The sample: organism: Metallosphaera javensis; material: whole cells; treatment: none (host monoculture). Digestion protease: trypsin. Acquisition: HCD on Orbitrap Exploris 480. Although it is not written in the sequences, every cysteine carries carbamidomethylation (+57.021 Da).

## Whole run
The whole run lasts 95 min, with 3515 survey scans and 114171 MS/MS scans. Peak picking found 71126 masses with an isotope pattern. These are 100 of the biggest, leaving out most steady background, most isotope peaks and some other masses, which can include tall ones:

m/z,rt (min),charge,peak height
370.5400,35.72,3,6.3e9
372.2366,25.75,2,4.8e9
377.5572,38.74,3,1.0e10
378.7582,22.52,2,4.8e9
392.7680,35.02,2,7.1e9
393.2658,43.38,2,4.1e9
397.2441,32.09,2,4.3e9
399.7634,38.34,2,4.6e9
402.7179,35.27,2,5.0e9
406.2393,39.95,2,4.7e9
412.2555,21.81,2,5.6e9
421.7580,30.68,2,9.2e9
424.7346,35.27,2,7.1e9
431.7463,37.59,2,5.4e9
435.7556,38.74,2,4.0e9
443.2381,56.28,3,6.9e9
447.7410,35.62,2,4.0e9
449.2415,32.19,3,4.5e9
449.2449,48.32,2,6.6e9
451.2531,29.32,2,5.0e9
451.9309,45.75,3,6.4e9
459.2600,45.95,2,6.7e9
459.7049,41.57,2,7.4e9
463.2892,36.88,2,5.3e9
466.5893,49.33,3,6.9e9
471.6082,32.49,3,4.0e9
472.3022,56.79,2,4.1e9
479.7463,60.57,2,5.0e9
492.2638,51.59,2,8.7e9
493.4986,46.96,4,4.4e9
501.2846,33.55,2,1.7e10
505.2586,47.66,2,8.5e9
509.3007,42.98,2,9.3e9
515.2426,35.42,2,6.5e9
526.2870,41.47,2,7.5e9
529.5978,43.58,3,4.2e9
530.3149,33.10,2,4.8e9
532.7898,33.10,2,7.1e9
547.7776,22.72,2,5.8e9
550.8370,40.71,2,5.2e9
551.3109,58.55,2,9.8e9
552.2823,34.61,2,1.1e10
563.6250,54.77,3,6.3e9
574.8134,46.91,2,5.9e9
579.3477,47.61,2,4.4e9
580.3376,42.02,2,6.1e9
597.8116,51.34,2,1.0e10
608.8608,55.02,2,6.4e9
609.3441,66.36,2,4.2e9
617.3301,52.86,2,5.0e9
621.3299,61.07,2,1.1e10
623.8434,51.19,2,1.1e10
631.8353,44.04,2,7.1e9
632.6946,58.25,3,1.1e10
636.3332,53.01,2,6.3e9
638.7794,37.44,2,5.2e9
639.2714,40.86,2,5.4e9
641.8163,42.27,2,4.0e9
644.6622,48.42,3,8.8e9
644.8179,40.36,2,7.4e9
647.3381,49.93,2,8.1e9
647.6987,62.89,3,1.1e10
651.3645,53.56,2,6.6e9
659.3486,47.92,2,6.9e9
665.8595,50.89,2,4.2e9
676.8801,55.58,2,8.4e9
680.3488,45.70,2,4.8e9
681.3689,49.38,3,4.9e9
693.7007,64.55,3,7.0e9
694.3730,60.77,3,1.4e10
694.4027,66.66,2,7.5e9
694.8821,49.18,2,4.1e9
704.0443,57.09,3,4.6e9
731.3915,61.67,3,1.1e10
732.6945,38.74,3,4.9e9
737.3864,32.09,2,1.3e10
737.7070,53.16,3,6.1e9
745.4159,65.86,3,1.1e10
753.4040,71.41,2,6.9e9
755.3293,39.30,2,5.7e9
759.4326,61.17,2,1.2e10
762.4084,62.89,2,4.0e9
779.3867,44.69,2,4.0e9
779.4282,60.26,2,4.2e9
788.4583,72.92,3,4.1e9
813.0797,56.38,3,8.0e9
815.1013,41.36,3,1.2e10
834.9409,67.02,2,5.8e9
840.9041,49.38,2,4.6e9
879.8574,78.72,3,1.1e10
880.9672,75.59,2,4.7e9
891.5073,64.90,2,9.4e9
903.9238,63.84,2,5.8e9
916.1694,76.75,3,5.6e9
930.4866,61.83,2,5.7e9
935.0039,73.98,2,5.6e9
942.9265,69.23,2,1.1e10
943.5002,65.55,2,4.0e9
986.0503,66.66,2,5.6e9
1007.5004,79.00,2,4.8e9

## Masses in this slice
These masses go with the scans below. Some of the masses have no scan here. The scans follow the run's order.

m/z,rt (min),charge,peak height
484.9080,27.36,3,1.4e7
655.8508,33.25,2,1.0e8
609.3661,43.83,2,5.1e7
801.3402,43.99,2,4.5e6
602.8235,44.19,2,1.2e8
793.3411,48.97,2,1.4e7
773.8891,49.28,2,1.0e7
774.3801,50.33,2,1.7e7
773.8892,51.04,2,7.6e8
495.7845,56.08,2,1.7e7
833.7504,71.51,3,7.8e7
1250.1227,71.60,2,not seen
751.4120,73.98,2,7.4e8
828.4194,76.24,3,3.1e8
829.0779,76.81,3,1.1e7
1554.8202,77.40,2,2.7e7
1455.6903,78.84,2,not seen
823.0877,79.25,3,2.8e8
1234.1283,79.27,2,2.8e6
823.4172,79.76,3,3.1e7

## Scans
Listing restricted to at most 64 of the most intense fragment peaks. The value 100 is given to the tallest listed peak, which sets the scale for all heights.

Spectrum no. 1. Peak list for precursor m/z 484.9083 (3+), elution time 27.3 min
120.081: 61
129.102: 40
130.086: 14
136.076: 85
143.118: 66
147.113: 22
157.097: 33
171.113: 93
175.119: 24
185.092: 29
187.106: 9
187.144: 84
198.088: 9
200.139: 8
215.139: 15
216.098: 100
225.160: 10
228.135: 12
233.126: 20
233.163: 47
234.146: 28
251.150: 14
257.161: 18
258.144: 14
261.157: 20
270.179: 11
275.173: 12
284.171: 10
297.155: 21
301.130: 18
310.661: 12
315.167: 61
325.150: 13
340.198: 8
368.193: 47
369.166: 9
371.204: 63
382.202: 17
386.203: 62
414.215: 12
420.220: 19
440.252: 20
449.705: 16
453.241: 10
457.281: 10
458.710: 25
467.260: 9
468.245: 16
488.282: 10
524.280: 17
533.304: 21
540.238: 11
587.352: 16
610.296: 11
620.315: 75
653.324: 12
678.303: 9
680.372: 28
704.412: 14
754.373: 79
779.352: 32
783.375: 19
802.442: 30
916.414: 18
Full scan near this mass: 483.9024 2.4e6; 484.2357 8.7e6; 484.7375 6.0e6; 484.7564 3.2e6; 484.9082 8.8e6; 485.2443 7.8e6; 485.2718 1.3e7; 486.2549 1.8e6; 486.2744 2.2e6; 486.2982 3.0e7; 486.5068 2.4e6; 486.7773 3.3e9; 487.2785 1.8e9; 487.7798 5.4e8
Marked peaks: 129.10 = y1-H2O+, 130.09 = y1-NH3+, 136.08 = imm Y, 147.11 = y1+, 251.15 = b2+, 284.17 = y2+, 610.30 = y4+
First choice: LHMYQAVYYHK 35%

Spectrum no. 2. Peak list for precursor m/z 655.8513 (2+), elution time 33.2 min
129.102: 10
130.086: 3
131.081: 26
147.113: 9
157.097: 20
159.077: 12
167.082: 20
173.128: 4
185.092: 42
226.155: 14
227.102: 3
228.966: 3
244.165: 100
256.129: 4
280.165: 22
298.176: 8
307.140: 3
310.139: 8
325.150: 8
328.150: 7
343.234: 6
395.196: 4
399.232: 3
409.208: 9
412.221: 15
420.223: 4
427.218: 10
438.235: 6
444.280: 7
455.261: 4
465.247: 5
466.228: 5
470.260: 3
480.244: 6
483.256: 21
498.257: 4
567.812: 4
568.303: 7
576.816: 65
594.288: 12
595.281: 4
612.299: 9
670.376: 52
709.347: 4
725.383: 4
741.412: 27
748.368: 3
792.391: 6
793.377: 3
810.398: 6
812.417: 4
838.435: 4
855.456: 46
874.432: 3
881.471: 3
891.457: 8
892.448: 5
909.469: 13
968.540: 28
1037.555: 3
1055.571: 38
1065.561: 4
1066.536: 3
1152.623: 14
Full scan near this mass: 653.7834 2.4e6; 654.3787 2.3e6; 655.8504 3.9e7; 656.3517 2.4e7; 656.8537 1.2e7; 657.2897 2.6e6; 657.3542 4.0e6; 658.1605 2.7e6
Marked peaks: 129.10 = y1-H2O+, 130.09 = y1-NH3+, 131.08 = a2+, 147.11 = y1+, 157.10 = PS-CO internal, 159.08 = b2+, 167.08 = PS-H2O internal, 185.09 = PS internal, 226.16 = y2-H2O+, 227.10 = PE internal, 244.17 = y2+, 256.13 = b3+, 280.17 = PSL-H2O internal, 298.18 = PSL internal, 310.14 = PET-H2O internal, 325.15 = b4-H2O+, 328.15 = PET internal, 343.23 = y3+, 412.22 = PSLN internal, 427.22 = PETV internal, 438.24 = b5-H2O+, 444.28 = y4+, 483.26 = PSLNA internal, 567.81 = y11-H2O++, 568.30 = y11-NH3++, 576.82 = y11++, 670.38 = y6+, 741.41 = y7+, 838.44 = y8-NH3+, 855.46 = y8+, 968.54 = y9+, 1037.56 = y10-H2O+, 1055.57 = y10+, 1152.62 = y11+
First choice: SAPSLNAPETVPK 99%

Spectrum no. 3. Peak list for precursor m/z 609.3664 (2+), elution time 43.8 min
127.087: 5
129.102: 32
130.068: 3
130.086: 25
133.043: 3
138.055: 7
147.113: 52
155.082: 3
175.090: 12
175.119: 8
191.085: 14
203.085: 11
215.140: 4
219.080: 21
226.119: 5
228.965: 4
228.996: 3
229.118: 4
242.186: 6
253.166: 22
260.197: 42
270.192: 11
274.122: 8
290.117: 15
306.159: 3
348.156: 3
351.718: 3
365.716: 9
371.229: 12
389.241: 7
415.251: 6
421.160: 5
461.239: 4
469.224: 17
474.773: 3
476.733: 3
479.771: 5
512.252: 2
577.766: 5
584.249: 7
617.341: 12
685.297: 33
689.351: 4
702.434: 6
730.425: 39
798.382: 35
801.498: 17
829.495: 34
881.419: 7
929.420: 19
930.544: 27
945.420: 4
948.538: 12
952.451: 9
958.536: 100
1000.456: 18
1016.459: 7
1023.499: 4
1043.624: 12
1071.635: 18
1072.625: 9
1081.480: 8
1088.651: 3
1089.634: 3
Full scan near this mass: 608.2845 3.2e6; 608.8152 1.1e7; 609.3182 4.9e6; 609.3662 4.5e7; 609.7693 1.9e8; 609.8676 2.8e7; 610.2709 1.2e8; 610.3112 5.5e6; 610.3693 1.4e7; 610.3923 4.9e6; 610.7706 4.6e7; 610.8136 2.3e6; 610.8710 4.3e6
Marked peaks: 129.10 = y1-H2O+, 130.09 = y1-NH3+, 147.11 = y1+, 229.12 = VE internal, 242.19 = y2-H2O+, 253.17 = b2-NH3+, 260.20 = y2+, 270.19 = b2+, 348.16 = PSY internal, 365.72 = b6++, 371.23 = y3-H2O+, 389.24 = y3+, 415.25 = b7++, 461.24 = PSYL internal, 474.77 = y8++, 479.77 = b8++, 617.34 = b5+, 689.35 = PSYLVE internal, 702.43 = a6+, 730.43 = b6+, 801.50 = a7+, 829.50 = b7+, 930.54 = a8+, 948.54 = y8+, 958.54 = b8+
First choice: LRPSYLVELK 99%

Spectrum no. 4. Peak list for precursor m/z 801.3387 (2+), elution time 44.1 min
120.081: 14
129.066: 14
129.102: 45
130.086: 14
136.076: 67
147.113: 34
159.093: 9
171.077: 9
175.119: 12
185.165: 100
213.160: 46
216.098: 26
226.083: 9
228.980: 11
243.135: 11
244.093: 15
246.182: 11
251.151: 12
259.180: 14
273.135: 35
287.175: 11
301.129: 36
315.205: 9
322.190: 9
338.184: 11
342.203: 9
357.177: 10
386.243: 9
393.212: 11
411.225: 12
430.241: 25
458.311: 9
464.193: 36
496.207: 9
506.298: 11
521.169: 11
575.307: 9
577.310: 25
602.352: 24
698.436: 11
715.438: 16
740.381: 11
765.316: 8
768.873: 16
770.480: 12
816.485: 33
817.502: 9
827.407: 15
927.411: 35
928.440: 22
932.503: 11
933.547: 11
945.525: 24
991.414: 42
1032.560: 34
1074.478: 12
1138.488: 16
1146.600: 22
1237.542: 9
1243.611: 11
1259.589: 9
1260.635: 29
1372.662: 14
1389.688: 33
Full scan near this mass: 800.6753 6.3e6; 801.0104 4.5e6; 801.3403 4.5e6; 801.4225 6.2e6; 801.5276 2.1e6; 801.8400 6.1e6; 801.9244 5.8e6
Marked peaks: 120.08 = imm F, 129.10 = y1-H2O+, 130.09 = y1-NH3+, 136.08 = imm Y, 147.11 = y1+, 159.09 = imm W, 226.08 = EGG-H2O internal, 244.09 = EGG internal, 273.14 = a2+, 301.13 = b2+, 464.19 = b3+, 496.21 = y10++, 765.32 = y8+, 927.41 = y10-CH4SO+, 991.41 = y10+, 1074.48 = y11-CH4SO+, 1138.49 = y11+, 1237.54 = y12-CH4SO+
First choice: NWYFPEGGNEGGM[Oxidation]K 90%

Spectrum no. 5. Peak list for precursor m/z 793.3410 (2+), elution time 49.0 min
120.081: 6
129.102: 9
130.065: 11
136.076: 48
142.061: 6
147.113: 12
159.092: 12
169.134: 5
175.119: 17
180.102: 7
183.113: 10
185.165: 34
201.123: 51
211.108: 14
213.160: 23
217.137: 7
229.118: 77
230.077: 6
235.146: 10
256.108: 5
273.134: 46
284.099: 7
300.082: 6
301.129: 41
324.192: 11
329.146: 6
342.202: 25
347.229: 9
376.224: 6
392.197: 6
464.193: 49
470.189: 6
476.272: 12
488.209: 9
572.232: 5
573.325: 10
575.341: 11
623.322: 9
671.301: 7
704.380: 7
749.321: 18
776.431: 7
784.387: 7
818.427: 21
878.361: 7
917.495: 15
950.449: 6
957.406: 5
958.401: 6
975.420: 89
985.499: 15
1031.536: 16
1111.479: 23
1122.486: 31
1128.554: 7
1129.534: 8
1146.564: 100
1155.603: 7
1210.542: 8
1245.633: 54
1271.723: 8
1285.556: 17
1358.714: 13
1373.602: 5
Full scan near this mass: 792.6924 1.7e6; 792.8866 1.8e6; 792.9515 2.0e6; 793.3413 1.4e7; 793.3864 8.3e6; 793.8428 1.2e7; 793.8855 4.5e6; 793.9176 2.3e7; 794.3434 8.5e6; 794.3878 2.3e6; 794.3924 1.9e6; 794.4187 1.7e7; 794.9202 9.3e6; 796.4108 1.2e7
Relative to scan 4, the neutral mass is about 16.00 Da lighter. The peaks in common include scan 4's b2+, b3+ and y1+. Moved by the same mass, divided by the ion's charge: scan 4's y8+ to 749.32, y10+ to 975.42, y10++ to 488.21, y11+ to 1122.49.
Marked peaks: 120.08 = imm F, 129.10 = y1-H2O+, 136.08 = imm Y, 147.11 = y1+, 159.09 = imm W, 273.13 = a2+, 284.10 = b2-NH3+, 301.13 = b2+, 392.20 = y4+, 464.19 = b3+, 488.21 = y10++, 749.32 = y8+, 878.36 = y9+, 957.41 = y10-H2O+, 958.40 = y10-NH3+, 975.42 = y10+, 1122.49 = y11+, 1285.56 = y12+
First choice: NWYFPEGGNEGGMK 99%

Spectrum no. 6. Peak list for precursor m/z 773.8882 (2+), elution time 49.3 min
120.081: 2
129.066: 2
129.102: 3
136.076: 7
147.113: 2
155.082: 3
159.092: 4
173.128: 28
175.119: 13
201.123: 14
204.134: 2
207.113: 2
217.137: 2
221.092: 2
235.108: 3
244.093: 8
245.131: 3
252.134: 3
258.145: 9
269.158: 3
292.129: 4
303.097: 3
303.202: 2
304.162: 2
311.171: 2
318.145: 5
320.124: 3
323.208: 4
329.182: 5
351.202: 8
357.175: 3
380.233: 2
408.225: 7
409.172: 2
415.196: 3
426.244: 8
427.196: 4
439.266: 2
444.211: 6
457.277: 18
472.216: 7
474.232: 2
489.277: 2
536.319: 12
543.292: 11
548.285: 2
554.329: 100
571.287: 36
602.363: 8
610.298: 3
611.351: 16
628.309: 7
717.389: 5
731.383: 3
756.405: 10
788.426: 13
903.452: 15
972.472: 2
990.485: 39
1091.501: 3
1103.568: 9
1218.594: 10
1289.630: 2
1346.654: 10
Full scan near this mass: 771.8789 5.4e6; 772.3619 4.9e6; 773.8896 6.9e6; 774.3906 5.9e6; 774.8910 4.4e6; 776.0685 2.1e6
Marked peaks: 173.13 = a2+, 175.12 = y1+, 201.12 = b2+, 244.09 = GAD internal, 258.15 = b3+, 311.17 = b4-H2O+, 329.18 = b4+, 357.18 = IGAD internal, 444.21 = b5+, 489.28 = y4+, 602.36 = y5+, 717.39 = y6+, 788.43 = y7+, 903.45 = y8+, 972.47 = y9-H2O+, 990.49 = y9+, 1103.57 = y10+, 1218.59 = y11+, 1289.63 = y12+, 1346.65 = y13+
First choice: SIGADISDADINSIR 99%

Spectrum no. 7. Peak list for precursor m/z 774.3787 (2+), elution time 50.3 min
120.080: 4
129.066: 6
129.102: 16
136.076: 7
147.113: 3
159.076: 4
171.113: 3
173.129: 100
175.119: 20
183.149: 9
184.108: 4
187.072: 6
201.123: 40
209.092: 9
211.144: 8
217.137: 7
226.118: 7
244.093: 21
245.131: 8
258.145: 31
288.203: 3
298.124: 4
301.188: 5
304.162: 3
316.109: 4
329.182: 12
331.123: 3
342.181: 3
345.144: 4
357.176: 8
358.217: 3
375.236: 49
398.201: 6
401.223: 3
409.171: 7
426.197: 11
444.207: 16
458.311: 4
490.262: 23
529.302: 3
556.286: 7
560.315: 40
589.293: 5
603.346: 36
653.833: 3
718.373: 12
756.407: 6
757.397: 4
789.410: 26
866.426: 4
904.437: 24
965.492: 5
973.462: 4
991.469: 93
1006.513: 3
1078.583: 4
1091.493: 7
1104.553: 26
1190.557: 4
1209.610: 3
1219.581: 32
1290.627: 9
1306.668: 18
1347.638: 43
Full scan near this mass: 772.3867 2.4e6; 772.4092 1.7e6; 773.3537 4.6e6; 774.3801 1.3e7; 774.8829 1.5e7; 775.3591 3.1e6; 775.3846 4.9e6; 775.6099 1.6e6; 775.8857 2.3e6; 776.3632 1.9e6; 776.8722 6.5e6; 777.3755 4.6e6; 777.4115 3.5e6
Compared with scan 6, this peptide measures about 0.98 Da heavier. Shared peaks include that scan's b2+, b3+, b4+, b5+ and y1+. Shifted by that mass: scan 6's y4+ to 490.26, y5+ to 603.35, y6+ to 718.37, y7+ to 789.41, y8+ to 904.44.
Marked peaks: 129.07 = GA internal, 159.08 = AD-CO internal, 171.11 = IG internal, 173.13 = a2+, 175.12 = y1+, 187.07 = AD internal, 201.12 = b2+, 244.09 = GAD internal, 258.15 = b3+, 288.20 = y2+, 301.19 = a4+, 329.18 = b4+, 357.18 = IGAD internal, 375.24 = y3+, 426.20 = b5-H2O+, 444.21 = b5+, 490.26 = y4+, 603.35 = y5+, 718.37 = y6+, 789.41 = y7+, 904.44 = y8+, 973.46 = y9-H2O+, 991.47 = y9+, 1104.55 = y10+, 1219.58 = y11+, 1290.63 = y12+, 1347.64 = y13+
First choice: SIGADISDADIN[Deamidated]SIR 99%

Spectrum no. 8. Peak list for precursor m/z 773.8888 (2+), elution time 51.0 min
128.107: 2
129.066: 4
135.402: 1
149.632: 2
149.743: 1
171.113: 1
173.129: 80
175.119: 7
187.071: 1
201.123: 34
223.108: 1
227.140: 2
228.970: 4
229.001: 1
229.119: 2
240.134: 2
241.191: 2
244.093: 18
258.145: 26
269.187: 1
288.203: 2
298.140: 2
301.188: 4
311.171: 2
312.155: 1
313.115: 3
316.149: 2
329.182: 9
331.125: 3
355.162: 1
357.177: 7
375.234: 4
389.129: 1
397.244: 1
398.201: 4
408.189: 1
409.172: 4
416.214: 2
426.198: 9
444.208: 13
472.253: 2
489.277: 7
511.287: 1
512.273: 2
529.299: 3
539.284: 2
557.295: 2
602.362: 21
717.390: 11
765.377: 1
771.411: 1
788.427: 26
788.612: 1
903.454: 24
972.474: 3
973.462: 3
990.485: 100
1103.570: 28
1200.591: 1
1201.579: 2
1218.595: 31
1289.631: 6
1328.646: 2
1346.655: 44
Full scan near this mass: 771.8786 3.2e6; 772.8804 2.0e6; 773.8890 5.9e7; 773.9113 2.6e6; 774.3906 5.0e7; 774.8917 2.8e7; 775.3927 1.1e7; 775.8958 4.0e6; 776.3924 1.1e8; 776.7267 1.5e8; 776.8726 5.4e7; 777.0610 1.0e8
The same precursor as scan 6, but 2 min later. Recurring here: scan 6's y6+, y7+, y8+, y9+, y10+, y11+, y12+ and y13+.
Marked peaks: 129.07 = GA internal, 171.11 = IG internal, 173.13 = a2+, 175.12 = y1+, 187.07 = AD internal, 201.12 = b2+, 229.12 = DI internal, 240.13 = b3-H2O+, 244.09 = GAD internal, 258.15 = b3+, 288.20 = y2+, 298.14 = DIS-H2O internal, 301.19 = a4+, 311.17 = b4-H2O+, 316.15 = DIS internal, 329.18 = b4+, 357.18 = IGAD internal, 375.23 = y3+, 389.13 = SDAD internal, 416.21 = a5+, 426.20 = b5-H2O+, 444.21 = b5+, 472.25 = y4-NH3+, 489.28 = y4+, 529.30 = a6+, 539.28 = b6-H2O+, 557.30 = b6+, 602.36 = y5+, 717.39 = y6+, 765.38 = prec-NH3++, 788.43 = y7+, 903.45 = y8+, 972.47 = y9-H2O+, 973.46 = y9-NH3+, 990.49 = y9+, 1103.57 = y10+, 1200.59 = y11-H2O+, 1201.58 = y11-NH3+, 1218.60 = y11+, 1289.63 = y12+, 1328.65 = y13-H2O+, 1346.66 = y13+
First choice: SIGADISDADINSIR 99%

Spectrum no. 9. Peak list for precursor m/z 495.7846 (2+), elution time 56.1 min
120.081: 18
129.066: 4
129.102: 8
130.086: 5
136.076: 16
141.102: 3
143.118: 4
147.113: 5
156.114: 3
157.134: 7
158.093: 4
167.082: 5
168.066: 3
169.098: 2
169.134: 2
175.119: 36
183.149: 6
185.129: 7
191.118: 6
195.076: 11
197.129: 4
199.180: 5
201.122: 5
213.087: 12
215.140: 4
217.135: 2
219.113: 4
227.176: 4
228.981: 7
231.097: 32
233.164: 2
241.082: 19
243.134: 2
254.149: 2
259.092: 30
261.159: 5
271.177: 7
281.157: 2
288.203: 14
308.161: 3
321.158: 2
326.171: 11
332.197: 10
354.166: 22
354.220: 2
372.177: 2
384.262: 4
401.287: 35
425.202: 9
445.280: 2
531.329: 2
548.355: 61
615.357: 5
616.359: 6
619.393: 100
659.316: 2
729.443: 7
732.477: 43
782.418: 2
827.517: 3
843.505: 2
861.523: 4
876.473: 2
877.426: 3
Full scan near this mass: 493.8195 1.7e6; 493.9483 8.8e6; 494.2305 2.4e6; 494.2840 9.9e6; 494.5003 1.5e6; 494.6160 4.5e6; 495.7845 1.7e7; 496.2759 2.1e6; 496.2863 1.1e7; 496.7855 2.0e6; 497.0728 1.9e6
Marked peaks: 120.08 = imm F, 157.13 = IA-CO internal, 158.09 = y1-NH3+, 175.12 = y1+, 185.13 = IA internal, 191.12 = AF-CO internal, 199.18 = LI-CO internal, 215.14 = EI-CO internal, 219.11 = AF internal, 227.18 = LI internal, 231.10 = a2+, 233.16 = FL-CO internal, 241.08 = b2-H2O+, 243.13 = EI internal, 259.09 = b2+, 261.16 = FL internal, 271.18 = y2-NH3+, 288.20 = y2+, 332.20 = IAF internal, 354.17 = b3-H2O+, 372.18 = b3+, 384.26 = y3-NH3+, 401.29 = y3+, 425.20 = b4-H2O+, 445.28 = IAFL internal, 531.33 = y4-NH3+, 548.36 = y4+, 619.39 = y5+, 732.48 = y6+, 843.51 = y7-H2O+, 861.52 = y7+
First choice: EEIAFLIR 99%

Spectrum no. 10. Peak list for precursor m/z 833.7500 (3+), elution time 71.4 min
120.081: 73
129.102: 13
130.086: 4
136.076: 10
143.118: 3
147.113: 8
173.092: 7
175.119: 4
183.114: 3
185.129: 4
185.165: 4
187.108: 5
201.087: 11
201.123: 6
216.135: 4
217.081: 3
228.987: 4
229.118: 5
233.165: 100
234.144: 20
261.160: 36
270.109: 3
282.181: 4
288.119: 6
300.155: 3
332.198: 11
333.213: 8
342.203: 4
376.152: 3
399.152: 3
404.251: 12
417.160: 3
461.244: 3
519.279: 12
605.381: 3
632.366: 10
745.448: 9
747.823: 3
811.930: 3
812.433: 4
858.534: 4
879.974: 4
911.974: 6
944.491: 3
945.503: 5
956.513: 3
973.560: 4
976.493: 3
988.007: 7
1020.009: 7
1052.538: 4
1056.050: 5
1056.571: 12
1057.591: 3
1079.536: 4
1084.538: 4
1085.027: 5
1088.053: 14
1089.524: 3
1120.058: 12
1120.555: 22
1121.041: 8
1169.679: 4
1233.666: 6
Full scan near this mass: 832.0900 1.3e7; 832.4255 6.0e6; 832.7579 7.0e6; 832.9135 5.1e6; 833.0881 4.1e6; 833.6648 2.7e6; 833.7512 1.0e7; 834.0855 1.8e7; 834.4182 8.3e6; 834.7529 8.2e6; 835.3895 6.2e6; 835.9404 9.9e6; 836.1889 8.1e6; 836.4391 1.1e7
Marked peaks: 120.08 = imm F, 129.10 = y1-H2O+, 130.09 = y1-NH3+, 147.11 = y1+, 173.09 = AE-CO internal, 185.13 = IA internal, 187.11 = VS internal, 201.09 = AE internal, 201.12 = DI-CO internal, 216.14 = y2-H2O+, 217.08 = ES internal, 229.12 = DI internal, 233.17 = a2+, 234.14 = y2+, 261.16 = b2+, 270.11 = AES-H2O internal, 288.12 = AES internal, 300.16 = IDA internal, 332.20 = b3+, 333.21 = y3+, 342.20 = DII internal, 376.15 = IM[Oxidation]D internal, 404.25 = y4+, 417.16 = AESE internal, 461.24 = b4+, 519.28 = y5+, 632.37 = y6+, 745.45 = y7+, 811.93 = y14++, 812.43 = y14++ 13C, 858.53 = y8+, 879.97 = y16-CH4SO++, 911.97 = y16++, 944.49 = y17-CH4SO++, 973.56 = y9+, 976.49 = y17++, 988.01 = y18-CH4SO++, 1020.01 = y18++, 1052.54 = y19-CH4SO++, 1084.54 = y19++, 1088.05 = y20-CH4SO++, 1120.06 = y20++, 1120.56 = y20++ 13C, 1169.68 = y11-CH4SO+, 1233.67 = y11+
First choice: FIAESEAEM[Oxidation]NKIM[Oxidation]DIIIDAVSK 99%

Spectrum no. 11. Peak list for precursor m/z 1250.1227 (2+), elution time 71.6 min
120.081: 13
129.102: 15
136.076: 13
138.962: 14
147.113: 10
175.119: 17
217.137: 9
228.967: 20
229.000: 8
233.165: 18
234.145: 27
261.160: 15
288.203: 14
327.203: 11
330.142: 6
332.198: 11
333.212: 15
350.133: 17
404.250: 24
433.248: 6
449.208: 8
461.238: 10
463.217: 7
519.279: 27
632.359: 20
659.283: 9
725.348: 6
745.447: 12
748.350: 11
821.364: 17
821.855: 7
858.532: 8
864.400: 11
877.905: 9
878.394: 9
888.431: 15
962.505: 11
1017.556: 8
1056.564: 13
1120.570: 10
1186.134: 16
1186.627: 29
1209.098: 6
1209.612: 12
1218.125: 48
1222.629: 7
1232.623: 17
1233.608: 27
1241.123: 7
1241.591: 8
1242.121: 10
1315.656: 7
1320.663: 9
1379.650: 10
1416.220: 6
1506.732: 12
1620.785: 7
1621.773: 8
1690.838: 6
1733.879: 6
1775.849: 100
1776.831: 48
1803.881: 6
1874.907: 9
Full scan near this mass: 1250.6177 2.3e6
The same neutral mass as scan 10, in a different charge state and at about the same time. Shared peaks include that scan's y1+, y2+, y3+, y4+, y5+, y6+, y7+ and y8+.
Marked peaks: 120.08 = imm F, 129.10 = y1-H2O+, 147.11 = y1+, 233.17 = a2+, 234.15 = y2+, 261.16 = b2+, 332.20 = b3+, 333.21 = y3+, 404.25 = y4+, 433.25 = a4+, 461.24 = b4+, 519.28 = y5+, 632.36 = y6+, 745.45 = y7+, 748.35 = b7+, 821.36 = b14++, 858.53 = y8+, 877.91 = b15++, 1218.13 = prec-CH4SO++, 1241.12 = prec-H2O++, 1241.59 = prec-NH3++, 1315.66 = b12-CH4SO+, 1379.65 = b12+, 1733.88 = y15-H2O+, 1803.88 = b16-CH4SO+
First choice: FIAESEAEM[Oxidation]NKIM[Oxidation]DIIIDAVSK 99%

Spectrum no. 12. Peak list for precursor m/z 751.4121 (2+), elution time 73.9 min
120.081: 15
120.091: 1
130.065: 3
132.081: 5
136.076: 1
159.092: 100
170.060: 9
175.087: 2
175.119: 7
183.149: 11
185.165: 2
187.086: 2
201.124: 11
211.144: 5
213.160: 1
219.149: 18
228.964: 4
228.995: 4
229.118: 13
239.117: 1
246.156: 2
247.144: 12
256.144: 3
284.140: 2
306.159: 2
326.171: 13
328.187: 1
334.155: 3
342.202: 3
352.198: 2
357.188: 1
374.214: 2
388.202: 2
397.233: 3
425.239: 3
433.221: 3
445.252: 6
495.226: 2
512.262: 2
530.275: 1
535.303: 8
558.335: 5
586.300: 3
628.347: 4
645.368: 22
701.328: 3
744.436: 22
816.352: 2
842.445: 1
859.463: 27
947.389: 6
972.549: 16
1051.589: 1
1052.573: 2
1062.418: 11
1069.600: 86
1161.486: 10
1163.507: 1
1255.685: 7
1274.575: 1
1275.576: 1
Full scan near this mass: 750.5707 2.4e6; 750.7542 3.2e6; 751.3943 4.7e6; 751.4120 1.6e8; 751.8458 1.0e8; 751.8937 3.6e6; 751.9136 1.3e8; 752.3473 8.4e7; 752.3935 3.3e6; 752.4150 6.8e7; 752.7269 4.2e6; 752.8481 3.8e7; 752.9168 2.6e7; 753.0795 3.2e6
Marked peaks: 120.08 = imm F, 159.09 = imm W, 175.12 = y1+, 183.15 = PL-CO internal, 201.12 = SL internal, 211.14 = PL internal, 219.15 = a2+, 229.12 = LD internal, 246.16 = y2+, 247.14 = b2+, 256.14 = WP-CO internal, 284.14 = WP internal, 306.16 = FW-CO internal, 326.17 = PLD internal, 328.19 = LDV internal, 334.16 = FW internal, 357.19 = y3-NH3+, 374.21 = y3+, 425.24 = PLDV internal, 433.22 = b3+, 445.25 = y4+, 512.26 = b4-H2O+, 530.28 = b4+, 535.30 = y10++, 558.34 = y5+, 628.35 = y11++, 645.37 = y6+, 744.44 = y7+, 842.45 = y8-NH3+, 859.46 = y8+, 972.55 = y9+, 1051.59 = y10-H2O+, 1052.57 = y10-NH3+, 1069.60 = y10+, 1255.69 = y11+
First choice: VFWPLDVSLAQAR 99%

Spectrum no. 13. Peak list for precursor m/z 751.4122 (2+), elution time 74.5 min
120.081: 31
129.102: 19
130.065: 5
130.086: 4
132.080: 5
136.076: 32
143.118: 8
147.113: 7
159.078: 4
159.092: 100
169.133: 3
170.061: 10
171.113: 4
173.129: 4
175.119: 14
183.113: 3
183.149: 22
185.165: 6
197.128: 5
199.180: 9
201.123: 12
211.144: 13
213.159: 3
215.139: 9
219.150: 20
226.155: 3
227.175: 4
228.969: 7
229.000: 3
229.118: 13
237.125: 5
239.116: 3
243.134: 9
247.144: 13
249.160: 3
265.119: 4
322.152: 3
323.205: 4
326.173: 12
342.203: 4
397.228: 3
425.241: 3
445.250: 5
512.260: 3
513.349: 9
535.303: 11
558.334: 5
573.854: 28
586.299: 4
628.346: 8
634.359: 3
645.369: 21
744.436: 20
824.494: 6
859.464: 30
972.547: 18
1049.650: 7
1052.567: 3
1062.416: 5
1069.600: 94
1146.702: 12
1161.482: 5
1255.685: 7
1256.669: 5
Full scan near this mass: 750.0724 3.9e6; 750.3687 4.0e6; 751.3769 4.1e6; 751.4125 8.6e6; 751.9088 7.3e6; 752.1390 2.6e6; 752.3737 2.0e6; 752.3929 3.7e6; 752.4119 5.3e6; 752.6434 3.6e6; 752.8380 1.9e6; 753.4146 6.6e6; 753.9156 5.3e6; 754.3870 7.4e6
The same precursor as scan 12. Recurring here: that scan's y6+, y7+, y8+, y9+, y10+, y10++, y11+ and y11++.
Marked peaks: 120.08 = imm F, 159.09 = imm W, 173.13 = SL-CO internal, 175.12 = y1+, 183.11 = SL-H2O internal, 183.15 = PL-CO internal, 201.12 = SL internal, 211.14 = PL internal, 219.15 = a2+, 229.12 = LD internal, 247.14 = b2+, 326.17 = PLD internal, 425.24 = PLDV internal, 445.25 = y4+, 512.26 = b4-H2O+, 535.30 = y10++, 558.33 = y5+, 628.35 = y11++, 645.37 = y6+, 744.44 = y7+, 859.46 = y8+, 972.55 = y9+, 1052.57 = y10-NH3+, 1069.60 = y10+, 1255.69 = y11+, 1256.67 = b11+
First choice: VFWPLDVSLAQAR 99%

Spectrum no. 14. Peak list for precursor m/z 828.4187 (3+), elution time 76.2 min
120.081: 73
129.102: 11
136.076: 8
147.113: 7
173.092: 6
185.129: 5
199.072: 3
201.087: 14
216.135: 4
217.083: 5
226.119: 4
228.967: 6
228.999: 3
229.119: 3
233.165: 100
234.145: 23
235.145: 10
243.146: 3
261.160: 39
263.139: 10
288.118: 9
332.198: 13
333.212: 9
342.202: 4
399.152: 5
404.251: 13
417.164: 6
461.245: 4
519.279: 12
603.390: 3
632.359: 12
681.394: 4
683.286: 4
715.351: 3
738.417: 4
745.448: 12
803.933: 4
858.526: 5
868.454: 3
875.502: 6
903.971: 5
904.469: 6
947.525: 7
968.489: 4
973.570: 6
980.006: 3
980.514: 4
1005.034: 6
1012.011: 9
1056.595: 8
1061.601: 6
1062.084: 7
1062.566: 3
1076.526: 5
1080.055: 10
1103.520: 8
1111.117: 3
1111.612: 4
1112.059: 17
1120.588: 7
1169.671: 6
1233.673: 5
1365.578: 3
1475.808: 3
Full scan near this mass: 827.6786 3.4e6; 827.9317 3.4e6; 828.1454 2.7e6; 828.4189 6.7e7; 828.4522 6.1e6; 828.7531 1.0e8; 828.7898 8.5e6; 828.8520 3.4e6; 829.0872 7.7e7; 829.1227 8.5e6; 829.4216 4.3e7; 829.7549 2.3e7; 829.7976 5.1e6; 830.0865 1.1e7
Compared with scan 10, the neutral mass is about 15.99 Da lighter. Recurring here: that scan's y3+, y4+, y5+, y6+, y7+, y8+, y9+ and y11+. Moved by the same mass, divided by the ion's charge: scan 10's y14++ to 803.93, y16++ to 903.97, y17++ to 968.49, y18++ to 1012.01, y19++ to 1076.53.
Marked peaks: 120.08 = imm F, 129.10 = y1-H2O+, 147.11 = y1+, 173.09 = AE-CO internal, 185.13 = IA internal, 199.07 = ES-H2O internal, 201.09 = AE internal, 216.14 = y2-H2O+, 217.08 = ES internal, 229.12 = DI internal, 233.17 = a2+, 234.15 = y2+, 243.15 = b2-H2O+, 261.16 = b2+, 288.12 = AES internal, 332.20 = b3+, 333.21 = y3+, 342.20 = DII internal, 404.25 = y4+, 417.16 = AESE internal, 461.25 = b4+, 519.28 = y5+, 632.36 = y6+, 681.39 = y12++, 738.42 = y13++, 745.45 = y7+, 803.93 = y14++, 858.53 = y8+, 868.45 = y15++, 903.97 = y16++, 904.47 = y16++ 13C, 968.49 = y17++, 973.57 = y9+, 980.01 = y18-CH4SO++, 980.51 = y18-CH4SO++ 13C, 1012.01 = y18++, 1056.60 = y10-CH4SO+, 1076.53 = y19++, 1080.06 = y20-CH4SO++, 1103.52 = y20-NH3++, 1112.06 = y20++, 1120.59 = y10+, 1233.67 = y11+, 1475.81 = y13+
First choice: FIAESEAEMNKIM[Oxidation]DIIIDAVSK 99%

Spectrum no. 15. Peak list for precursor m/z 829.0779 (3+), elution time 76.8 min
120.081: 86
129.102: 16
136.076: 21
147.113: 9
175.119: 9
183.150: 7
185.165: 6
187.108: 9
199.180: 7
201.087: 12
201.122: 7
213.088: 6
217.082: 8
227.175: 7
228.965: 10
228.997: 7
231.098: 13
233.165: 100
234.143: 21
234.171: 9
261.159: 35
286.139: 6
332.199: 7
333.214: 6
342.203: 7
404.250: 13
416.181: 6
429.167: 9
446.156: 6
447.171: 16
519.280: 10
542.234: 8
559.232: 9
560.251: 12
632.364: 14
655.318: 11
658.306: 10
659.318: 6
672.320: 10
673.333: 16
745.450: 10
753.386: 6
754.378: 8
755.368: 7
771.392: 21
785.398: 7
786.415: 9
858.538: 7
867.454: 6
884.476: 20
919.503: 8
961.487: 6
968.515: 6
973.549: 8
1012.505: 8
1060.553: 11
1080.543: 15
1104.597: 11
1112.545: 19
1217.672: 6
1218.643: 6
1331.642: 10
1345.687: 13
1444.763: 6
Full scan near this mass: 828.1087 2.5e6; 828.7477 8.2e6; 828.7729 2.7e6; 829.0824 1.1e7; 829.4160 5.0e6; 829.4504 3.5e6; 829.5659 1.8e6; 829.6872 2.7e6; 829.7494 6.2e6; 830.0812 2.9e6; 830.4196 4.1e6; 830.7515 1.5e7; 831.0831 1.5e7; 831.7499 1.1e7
Marked peaks: 120.08 = imm F, 129.10 = y1-H2O+, 147.11 = y1+, 187.11 = VS internal, 199.18 = II-CO internal, 201.09 = AE internal, 217.08 = ES internal, 227.18 = II internal, 233.17 = a2+, 234.14 = y2+, 261.16 = b2+, 286.14 = DAV internal, 332.20 = b3+, 333.21 = y3+, 342.20 = DII internal, 404.25 = y4+, 519.28 = y5+, 632.36 = y6+, 745.45 = y7+, 858.54 = y8+, 973.55 = y9+, 1012.51 = y18++, 1080.54 = y20-CH4SO++, 1104.60 = y10+, 1112.55 = y20++, 1217.67 = y11+
First choice: FIAESEAEM[Oxidation]N[Deamidated]KIMDIIIDAVSK with an M+1 precursor 90%

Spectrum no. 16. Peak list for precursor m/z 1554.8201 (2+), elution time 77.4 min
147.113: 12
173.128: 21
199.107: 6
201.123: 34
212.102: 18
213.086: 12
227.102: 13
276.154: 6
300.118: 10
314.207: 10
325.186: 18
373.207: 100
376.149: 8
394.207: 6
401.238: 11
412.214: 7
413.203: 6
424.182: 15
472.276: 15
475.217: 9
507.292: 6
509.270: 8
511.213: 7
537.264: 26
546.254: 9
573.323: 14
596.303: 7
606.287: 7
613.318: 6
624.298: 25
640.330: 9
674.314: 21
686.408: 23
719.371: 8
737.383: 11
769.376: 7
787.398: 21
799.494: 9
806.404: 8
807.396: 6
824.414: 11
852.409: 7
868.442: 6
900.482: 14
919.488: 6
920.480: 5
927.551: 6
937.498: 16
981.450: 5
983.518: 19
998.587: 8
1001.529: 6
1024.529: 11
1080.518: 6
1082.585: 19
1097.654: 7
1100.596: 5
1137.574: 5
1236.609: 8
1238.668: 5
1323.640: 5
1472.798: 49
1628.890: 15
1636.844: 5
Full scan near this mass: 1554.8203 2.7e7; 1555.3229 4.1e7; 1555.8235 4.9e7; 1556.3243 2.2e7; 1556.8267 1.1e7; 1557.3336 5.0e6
Marked peaks: 147.11 = y1+, 173.13 = a2+, 199.11 = PE-CO internal, 201.12 = b2+, 212.10 = PN internal, 213.09 = PD internal, 227.10 = PE internal, 276.15 = y2+, 300.12 = SPD internal, 314.21 = b3+, 325.19 = PNI internal, 373.21 = y3+, 376.15 = PYD internal, 401.24 = b4+, 413.20 = ISPD internal, 424.18 = PDPN internal, 472.28 = y4+, 475.22 = VPYD internal, 537.26 = PDPNI internal, 546.25 = PYDVA internal, 573.32 = y5+, 613.32 = b6+, 624.30 = PDPNIS internal, 640.33 = PNISID internal, 674.31 = PYDVAQ internal, 686.41 = y6+, 799.49 = y7+, 806.40 = b8-H2O+, 824.41 = b8+, 919.49 = b9-H2O+, 920.48 = b9-NH3+, 927.55 = y8+, 937.50 = b9+, 998.59 = y9+, 1024.53 = b10+, 1097.65 = y10+, 1472.80 = y13+, 1628.89 = y15+, 1636.84 = b16+
First choice: TVISPDPNISIDEVGVPYDVAQILTVPEK 99%

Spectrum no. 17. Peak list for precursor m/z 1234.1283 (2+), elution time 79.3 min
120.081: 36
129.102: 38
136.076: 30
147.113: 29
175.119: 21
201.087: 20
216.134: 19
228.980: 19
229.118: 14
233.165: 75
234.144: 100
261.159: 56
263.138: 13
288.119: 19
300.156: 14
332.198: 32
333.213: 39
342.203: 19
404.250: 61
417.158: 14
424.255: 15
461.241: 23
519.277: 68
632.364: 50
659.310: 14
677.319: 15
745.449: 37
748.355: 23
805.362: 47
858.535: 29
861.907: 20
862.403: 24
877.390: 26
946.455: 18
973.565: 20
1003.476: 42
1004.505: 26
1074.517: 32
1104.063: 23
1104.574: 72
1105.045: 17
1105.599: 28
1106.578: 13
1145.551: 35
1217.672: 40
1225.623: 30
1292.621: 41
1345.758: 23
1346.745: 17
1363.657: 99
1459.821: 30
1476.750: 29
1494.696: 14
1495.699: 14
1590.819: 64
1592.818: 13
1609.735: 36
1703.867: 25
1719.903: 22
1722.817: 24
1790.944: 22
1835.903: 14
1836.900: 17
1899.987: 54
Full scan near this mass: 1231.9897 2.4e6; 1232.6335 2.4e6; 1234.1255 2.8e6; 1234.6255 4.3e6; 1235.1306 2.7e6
Relative to scan 14, this peptide measures about 15.99 Da lighter. Recurring here: that scan's y2+, y3+, y4+, y5+, y6+, y7+, y8+ and y9+. Shifted by that mass, divided by the ion's charge: that scan's y11+ to 1217.67, y13+ to 1459.82, y20++ to 1104.06.
Marked peaks: 120.08 = imm F, 129.10 = y1-H2O+, 147.11 = y1+, 201.09 = AE internal, 216.13 = y2-H2O+, 229.12 = DI internal, 233.17 = a2+, 234.14 = y2+, 261.16 = b2+, 288.12 = AES internal, 300.16 = IDA internal, 332.20 = b3+, 333.21 = y3+, 342.20 = DII internal, 404.25 = y4+, 461.24 = b4+, 519.28 = y5+, 632.36 = y6+, 659.31 = b6-H2O+, 677.32 = b6+, 745.45 = y7+, 748.36 = b7+, 805.36 = b14++, 858.54 = y8+, 861.91 = b15++, 862.40 = b15++ 13C, 877.39 = b8+, 973.57 = y9+, 1104.06 = y20++, 1217.67 = y11+, 1225.62 = prec-NH3++, 1345.76 = y12+, 1363.66 = b12+, 1459.82 = y13+, 1494.70 = b13+, 1495.70 = b13+ 13C, 1609.74 = b14+, 1719.90 = y15+, 1722.82 = b15+, 1790.94 = y16+, 1835.90 = b16+, 1836.90 = b16+ 13C
First choice: FIAESEAEMNKIMDIIIDAVSK 99%

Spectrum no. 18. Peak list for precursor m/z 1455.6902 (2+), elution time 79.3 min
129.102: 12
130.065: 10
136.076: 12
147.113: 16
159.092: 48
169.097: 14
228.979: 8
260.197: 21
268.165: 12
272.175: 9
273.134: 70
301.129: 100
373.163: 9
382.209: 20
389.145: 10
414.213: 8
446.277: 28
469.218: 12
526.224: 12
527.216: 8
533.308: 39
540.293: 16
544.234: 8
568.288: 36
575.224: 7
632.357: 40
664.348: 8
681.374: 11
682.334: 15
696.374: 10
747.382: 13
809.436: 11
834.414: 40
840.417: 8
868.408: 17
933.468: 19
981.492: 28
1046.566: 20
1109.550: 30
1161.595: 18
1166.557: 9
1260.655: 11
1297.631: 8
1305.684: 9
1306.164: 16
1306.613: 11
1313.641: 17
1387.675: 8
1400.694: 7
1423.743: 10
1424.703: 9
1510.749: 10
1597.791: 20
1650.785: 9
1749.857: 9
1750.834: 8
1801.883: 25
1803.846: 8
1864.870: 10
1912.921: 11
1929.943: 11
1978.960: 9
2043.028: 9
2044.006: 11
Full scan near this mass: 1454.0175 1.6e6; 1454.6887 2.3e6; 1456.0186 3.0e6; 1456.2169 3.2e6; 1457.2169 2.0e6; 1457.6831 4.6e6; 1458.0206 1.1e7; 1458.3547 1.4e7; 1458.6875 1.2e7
Marked peaks: no assignments
First choice: unassigned

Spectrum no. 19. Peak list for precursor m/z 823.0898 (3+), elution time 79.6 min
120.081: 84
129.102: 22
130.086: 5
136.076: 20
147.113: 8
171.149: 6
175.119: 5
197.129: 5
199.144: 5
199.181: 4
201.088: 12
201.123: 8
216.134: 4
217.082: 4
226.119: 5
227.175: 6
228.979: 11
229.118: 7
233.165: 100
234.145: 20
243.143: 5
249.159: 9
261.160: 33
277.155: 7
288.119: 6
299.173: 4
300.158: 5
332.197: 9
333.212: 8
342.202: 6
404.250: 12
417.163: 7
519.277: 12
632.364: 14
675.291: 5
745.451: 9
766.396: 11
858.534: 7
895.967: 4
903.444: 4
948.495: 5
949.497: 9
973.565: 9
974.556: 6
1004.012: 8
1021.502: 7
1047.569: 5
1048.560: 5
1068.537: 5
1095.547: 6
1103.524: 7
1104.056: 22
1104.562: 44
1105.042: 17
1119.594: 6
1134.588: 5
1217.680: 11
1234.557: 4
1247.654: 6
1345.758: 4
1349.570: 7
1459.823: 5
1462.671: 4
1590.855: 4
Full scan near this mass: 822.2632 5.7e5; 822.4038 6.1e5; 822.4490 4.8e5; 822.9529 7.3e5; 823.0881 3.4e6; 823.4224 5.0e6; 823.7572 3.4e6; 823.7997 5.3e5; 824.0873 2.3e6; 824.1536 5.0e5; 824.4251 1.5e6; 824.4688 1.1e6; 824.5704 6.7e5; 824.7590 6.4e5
The same neutral mass as scan 17, in a different charge state and at about the same time. The peaks in common include scan 17's y6+, y7+, y8+, y9+, y11+, y12+, y13+ and y20++.
Marked peaks: 120.08 = imm F, 129.10 = y1-H2O+, 130.09 = y1-NH3+, 147.11 = y1+, 199.18 = II-CO internal, 201.09 = AE internal, 201.12 = DI-CO internal, 216.13 = y2-H2O+, 217.08 = ES internal, 227.18 = II internal, 229.12 = DI internal, 233.17 = a2+, 234.15 = y2+, 243.14 = NK internal, 261.16 = b2+, 288.12 = AES internal, 300.16 = IDA internal, 332.20 = b3+, 333.21 = y3+, 342.20 = DII internal, 404.25 = y4+, 417.16 = AESE internal, 519.28 = y5+, 632.36 = y6+, 745.45 = y7+, 858.53 = y8+, 895.97 = y16++, 973.57 = y9+, 1004.01 = y18++, 1068.54 = y19++, 1095.55 = y20-NH3++, 1104.06 = y20++, 1104.56 = y20++ 13C, 1217.68 = y11+, 1345.76 = y12+, 1459.82 = y13+, 1590.86 = y14+
First choice: FIAESEAEMNKIMDIIIDAVSK 99%

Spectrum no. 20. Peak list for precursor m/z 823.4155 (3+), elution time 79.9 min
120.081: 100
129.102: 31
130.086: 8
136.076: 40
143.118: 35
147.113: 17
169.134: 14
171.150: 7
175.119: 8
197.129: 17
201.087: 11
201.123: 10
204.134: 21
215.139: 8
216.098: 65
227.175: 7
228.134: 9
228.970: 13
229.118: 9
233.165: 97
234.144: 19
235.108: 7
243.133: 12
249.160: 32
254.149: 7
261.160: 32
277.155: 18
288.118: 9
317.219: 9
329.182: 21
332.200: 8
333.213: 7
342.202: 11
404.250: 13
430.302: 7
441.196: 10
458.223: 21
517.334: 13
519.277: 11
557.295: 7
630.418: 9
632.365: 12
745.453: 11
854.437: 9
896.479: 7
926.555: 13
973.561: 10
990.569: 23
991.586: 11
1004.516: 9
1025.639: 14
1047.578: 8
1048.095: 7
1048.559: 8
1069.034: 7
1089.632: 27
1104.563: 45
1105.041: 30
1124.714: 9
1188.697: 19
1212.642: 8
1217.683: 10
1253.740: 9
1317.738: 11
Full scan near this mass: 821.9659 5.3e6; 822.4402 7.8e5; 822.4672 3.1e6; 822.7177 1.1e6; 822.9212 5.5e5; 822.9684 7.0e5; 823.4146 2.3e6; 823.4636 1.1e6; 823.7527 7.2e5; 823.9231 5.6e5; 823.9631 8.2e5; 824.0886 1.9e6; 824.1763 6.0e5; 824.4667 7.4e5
Against scan 19, this peptide measures about 0.98 Da heavier. The peaks in common include scan 19's y2+, y3+, y4+, y5+, y6+, y7+, y9+ and y11+. Shifted by that mass, divided by the ion's charge: that scan's y18++ to 1004.52, y19++ to 1069.03, y20++ to 1104.56.
Marked peaks: 120.08 = imm F, 129.10 = y1-H2O+, 130.09 = y1-NH3+, 147.11 = y1+, 233.17 = a2+, 234.14 = y2+, 261.16 = b2+, 288.12 = AES internal, 332.20 = b3+, 333.21 = y3+, 342.20 = DII internal, 404.25 = y4+, 519.28 = y5+, 632.37 = y6+, 745.45 = y7+, 896.48 = y16++, 973.56 = y9+, 1004.52 = y18++, 1069.03 = y19++, 1104.56 = y20++, 1217.68 = y11+
First choice: FIAESEAEMN[Deamidated]KIMDIIIDAVSK 90%

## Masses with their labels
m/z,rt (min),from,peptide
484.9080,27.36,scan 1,LHMYQAVYYHK (only a guess)
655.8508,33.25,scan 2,SAPSLNAPETVPK
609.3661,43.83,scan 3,LRPSYLVELK
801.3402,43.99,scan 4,NWYFPEGGNEGGM[Oxidation]K
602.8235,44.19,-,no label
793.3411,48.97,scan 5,NWYFPEGGNEGGMK
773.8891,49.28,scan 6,SIGADISDADINSIR
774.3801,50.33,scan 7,SIGADISDADIN[Deamidated]SIR
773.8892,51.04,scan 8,SIGADISDADINSIR
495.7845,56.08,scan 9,EEIAFLIR
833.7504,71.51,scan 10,FIAESEAEM[Oxidation]NKIM[Oxidation]DIIIDAVSK
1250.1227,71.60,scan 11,FIAESEAEM[Oxidation]NKIM[Oxidation]DIIIDAVSK
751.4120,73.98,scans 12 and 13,VFWPLDVSLAQAR
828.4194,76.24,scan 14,FIAESEAEMNKIM[Oxidation]DIIIDAVSK
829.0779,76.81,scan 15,FIAESEAEM[Oxidation]N[Deamidated]KIMDIIIDAVSK with an M+1 precursor
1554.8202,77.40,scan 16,TVISPDPNISIDEVGVPYDVAQILTVPEK
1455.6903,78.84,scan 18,no label
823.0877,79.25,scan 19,FIAESEAEMNKIMDIIIDAVSK
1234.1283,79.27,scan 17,FIAESEAEMNKIMDIIIDAVSK
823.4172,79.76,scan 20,FIAESEAEMN[Deamidated]KIMDIIIDAVSK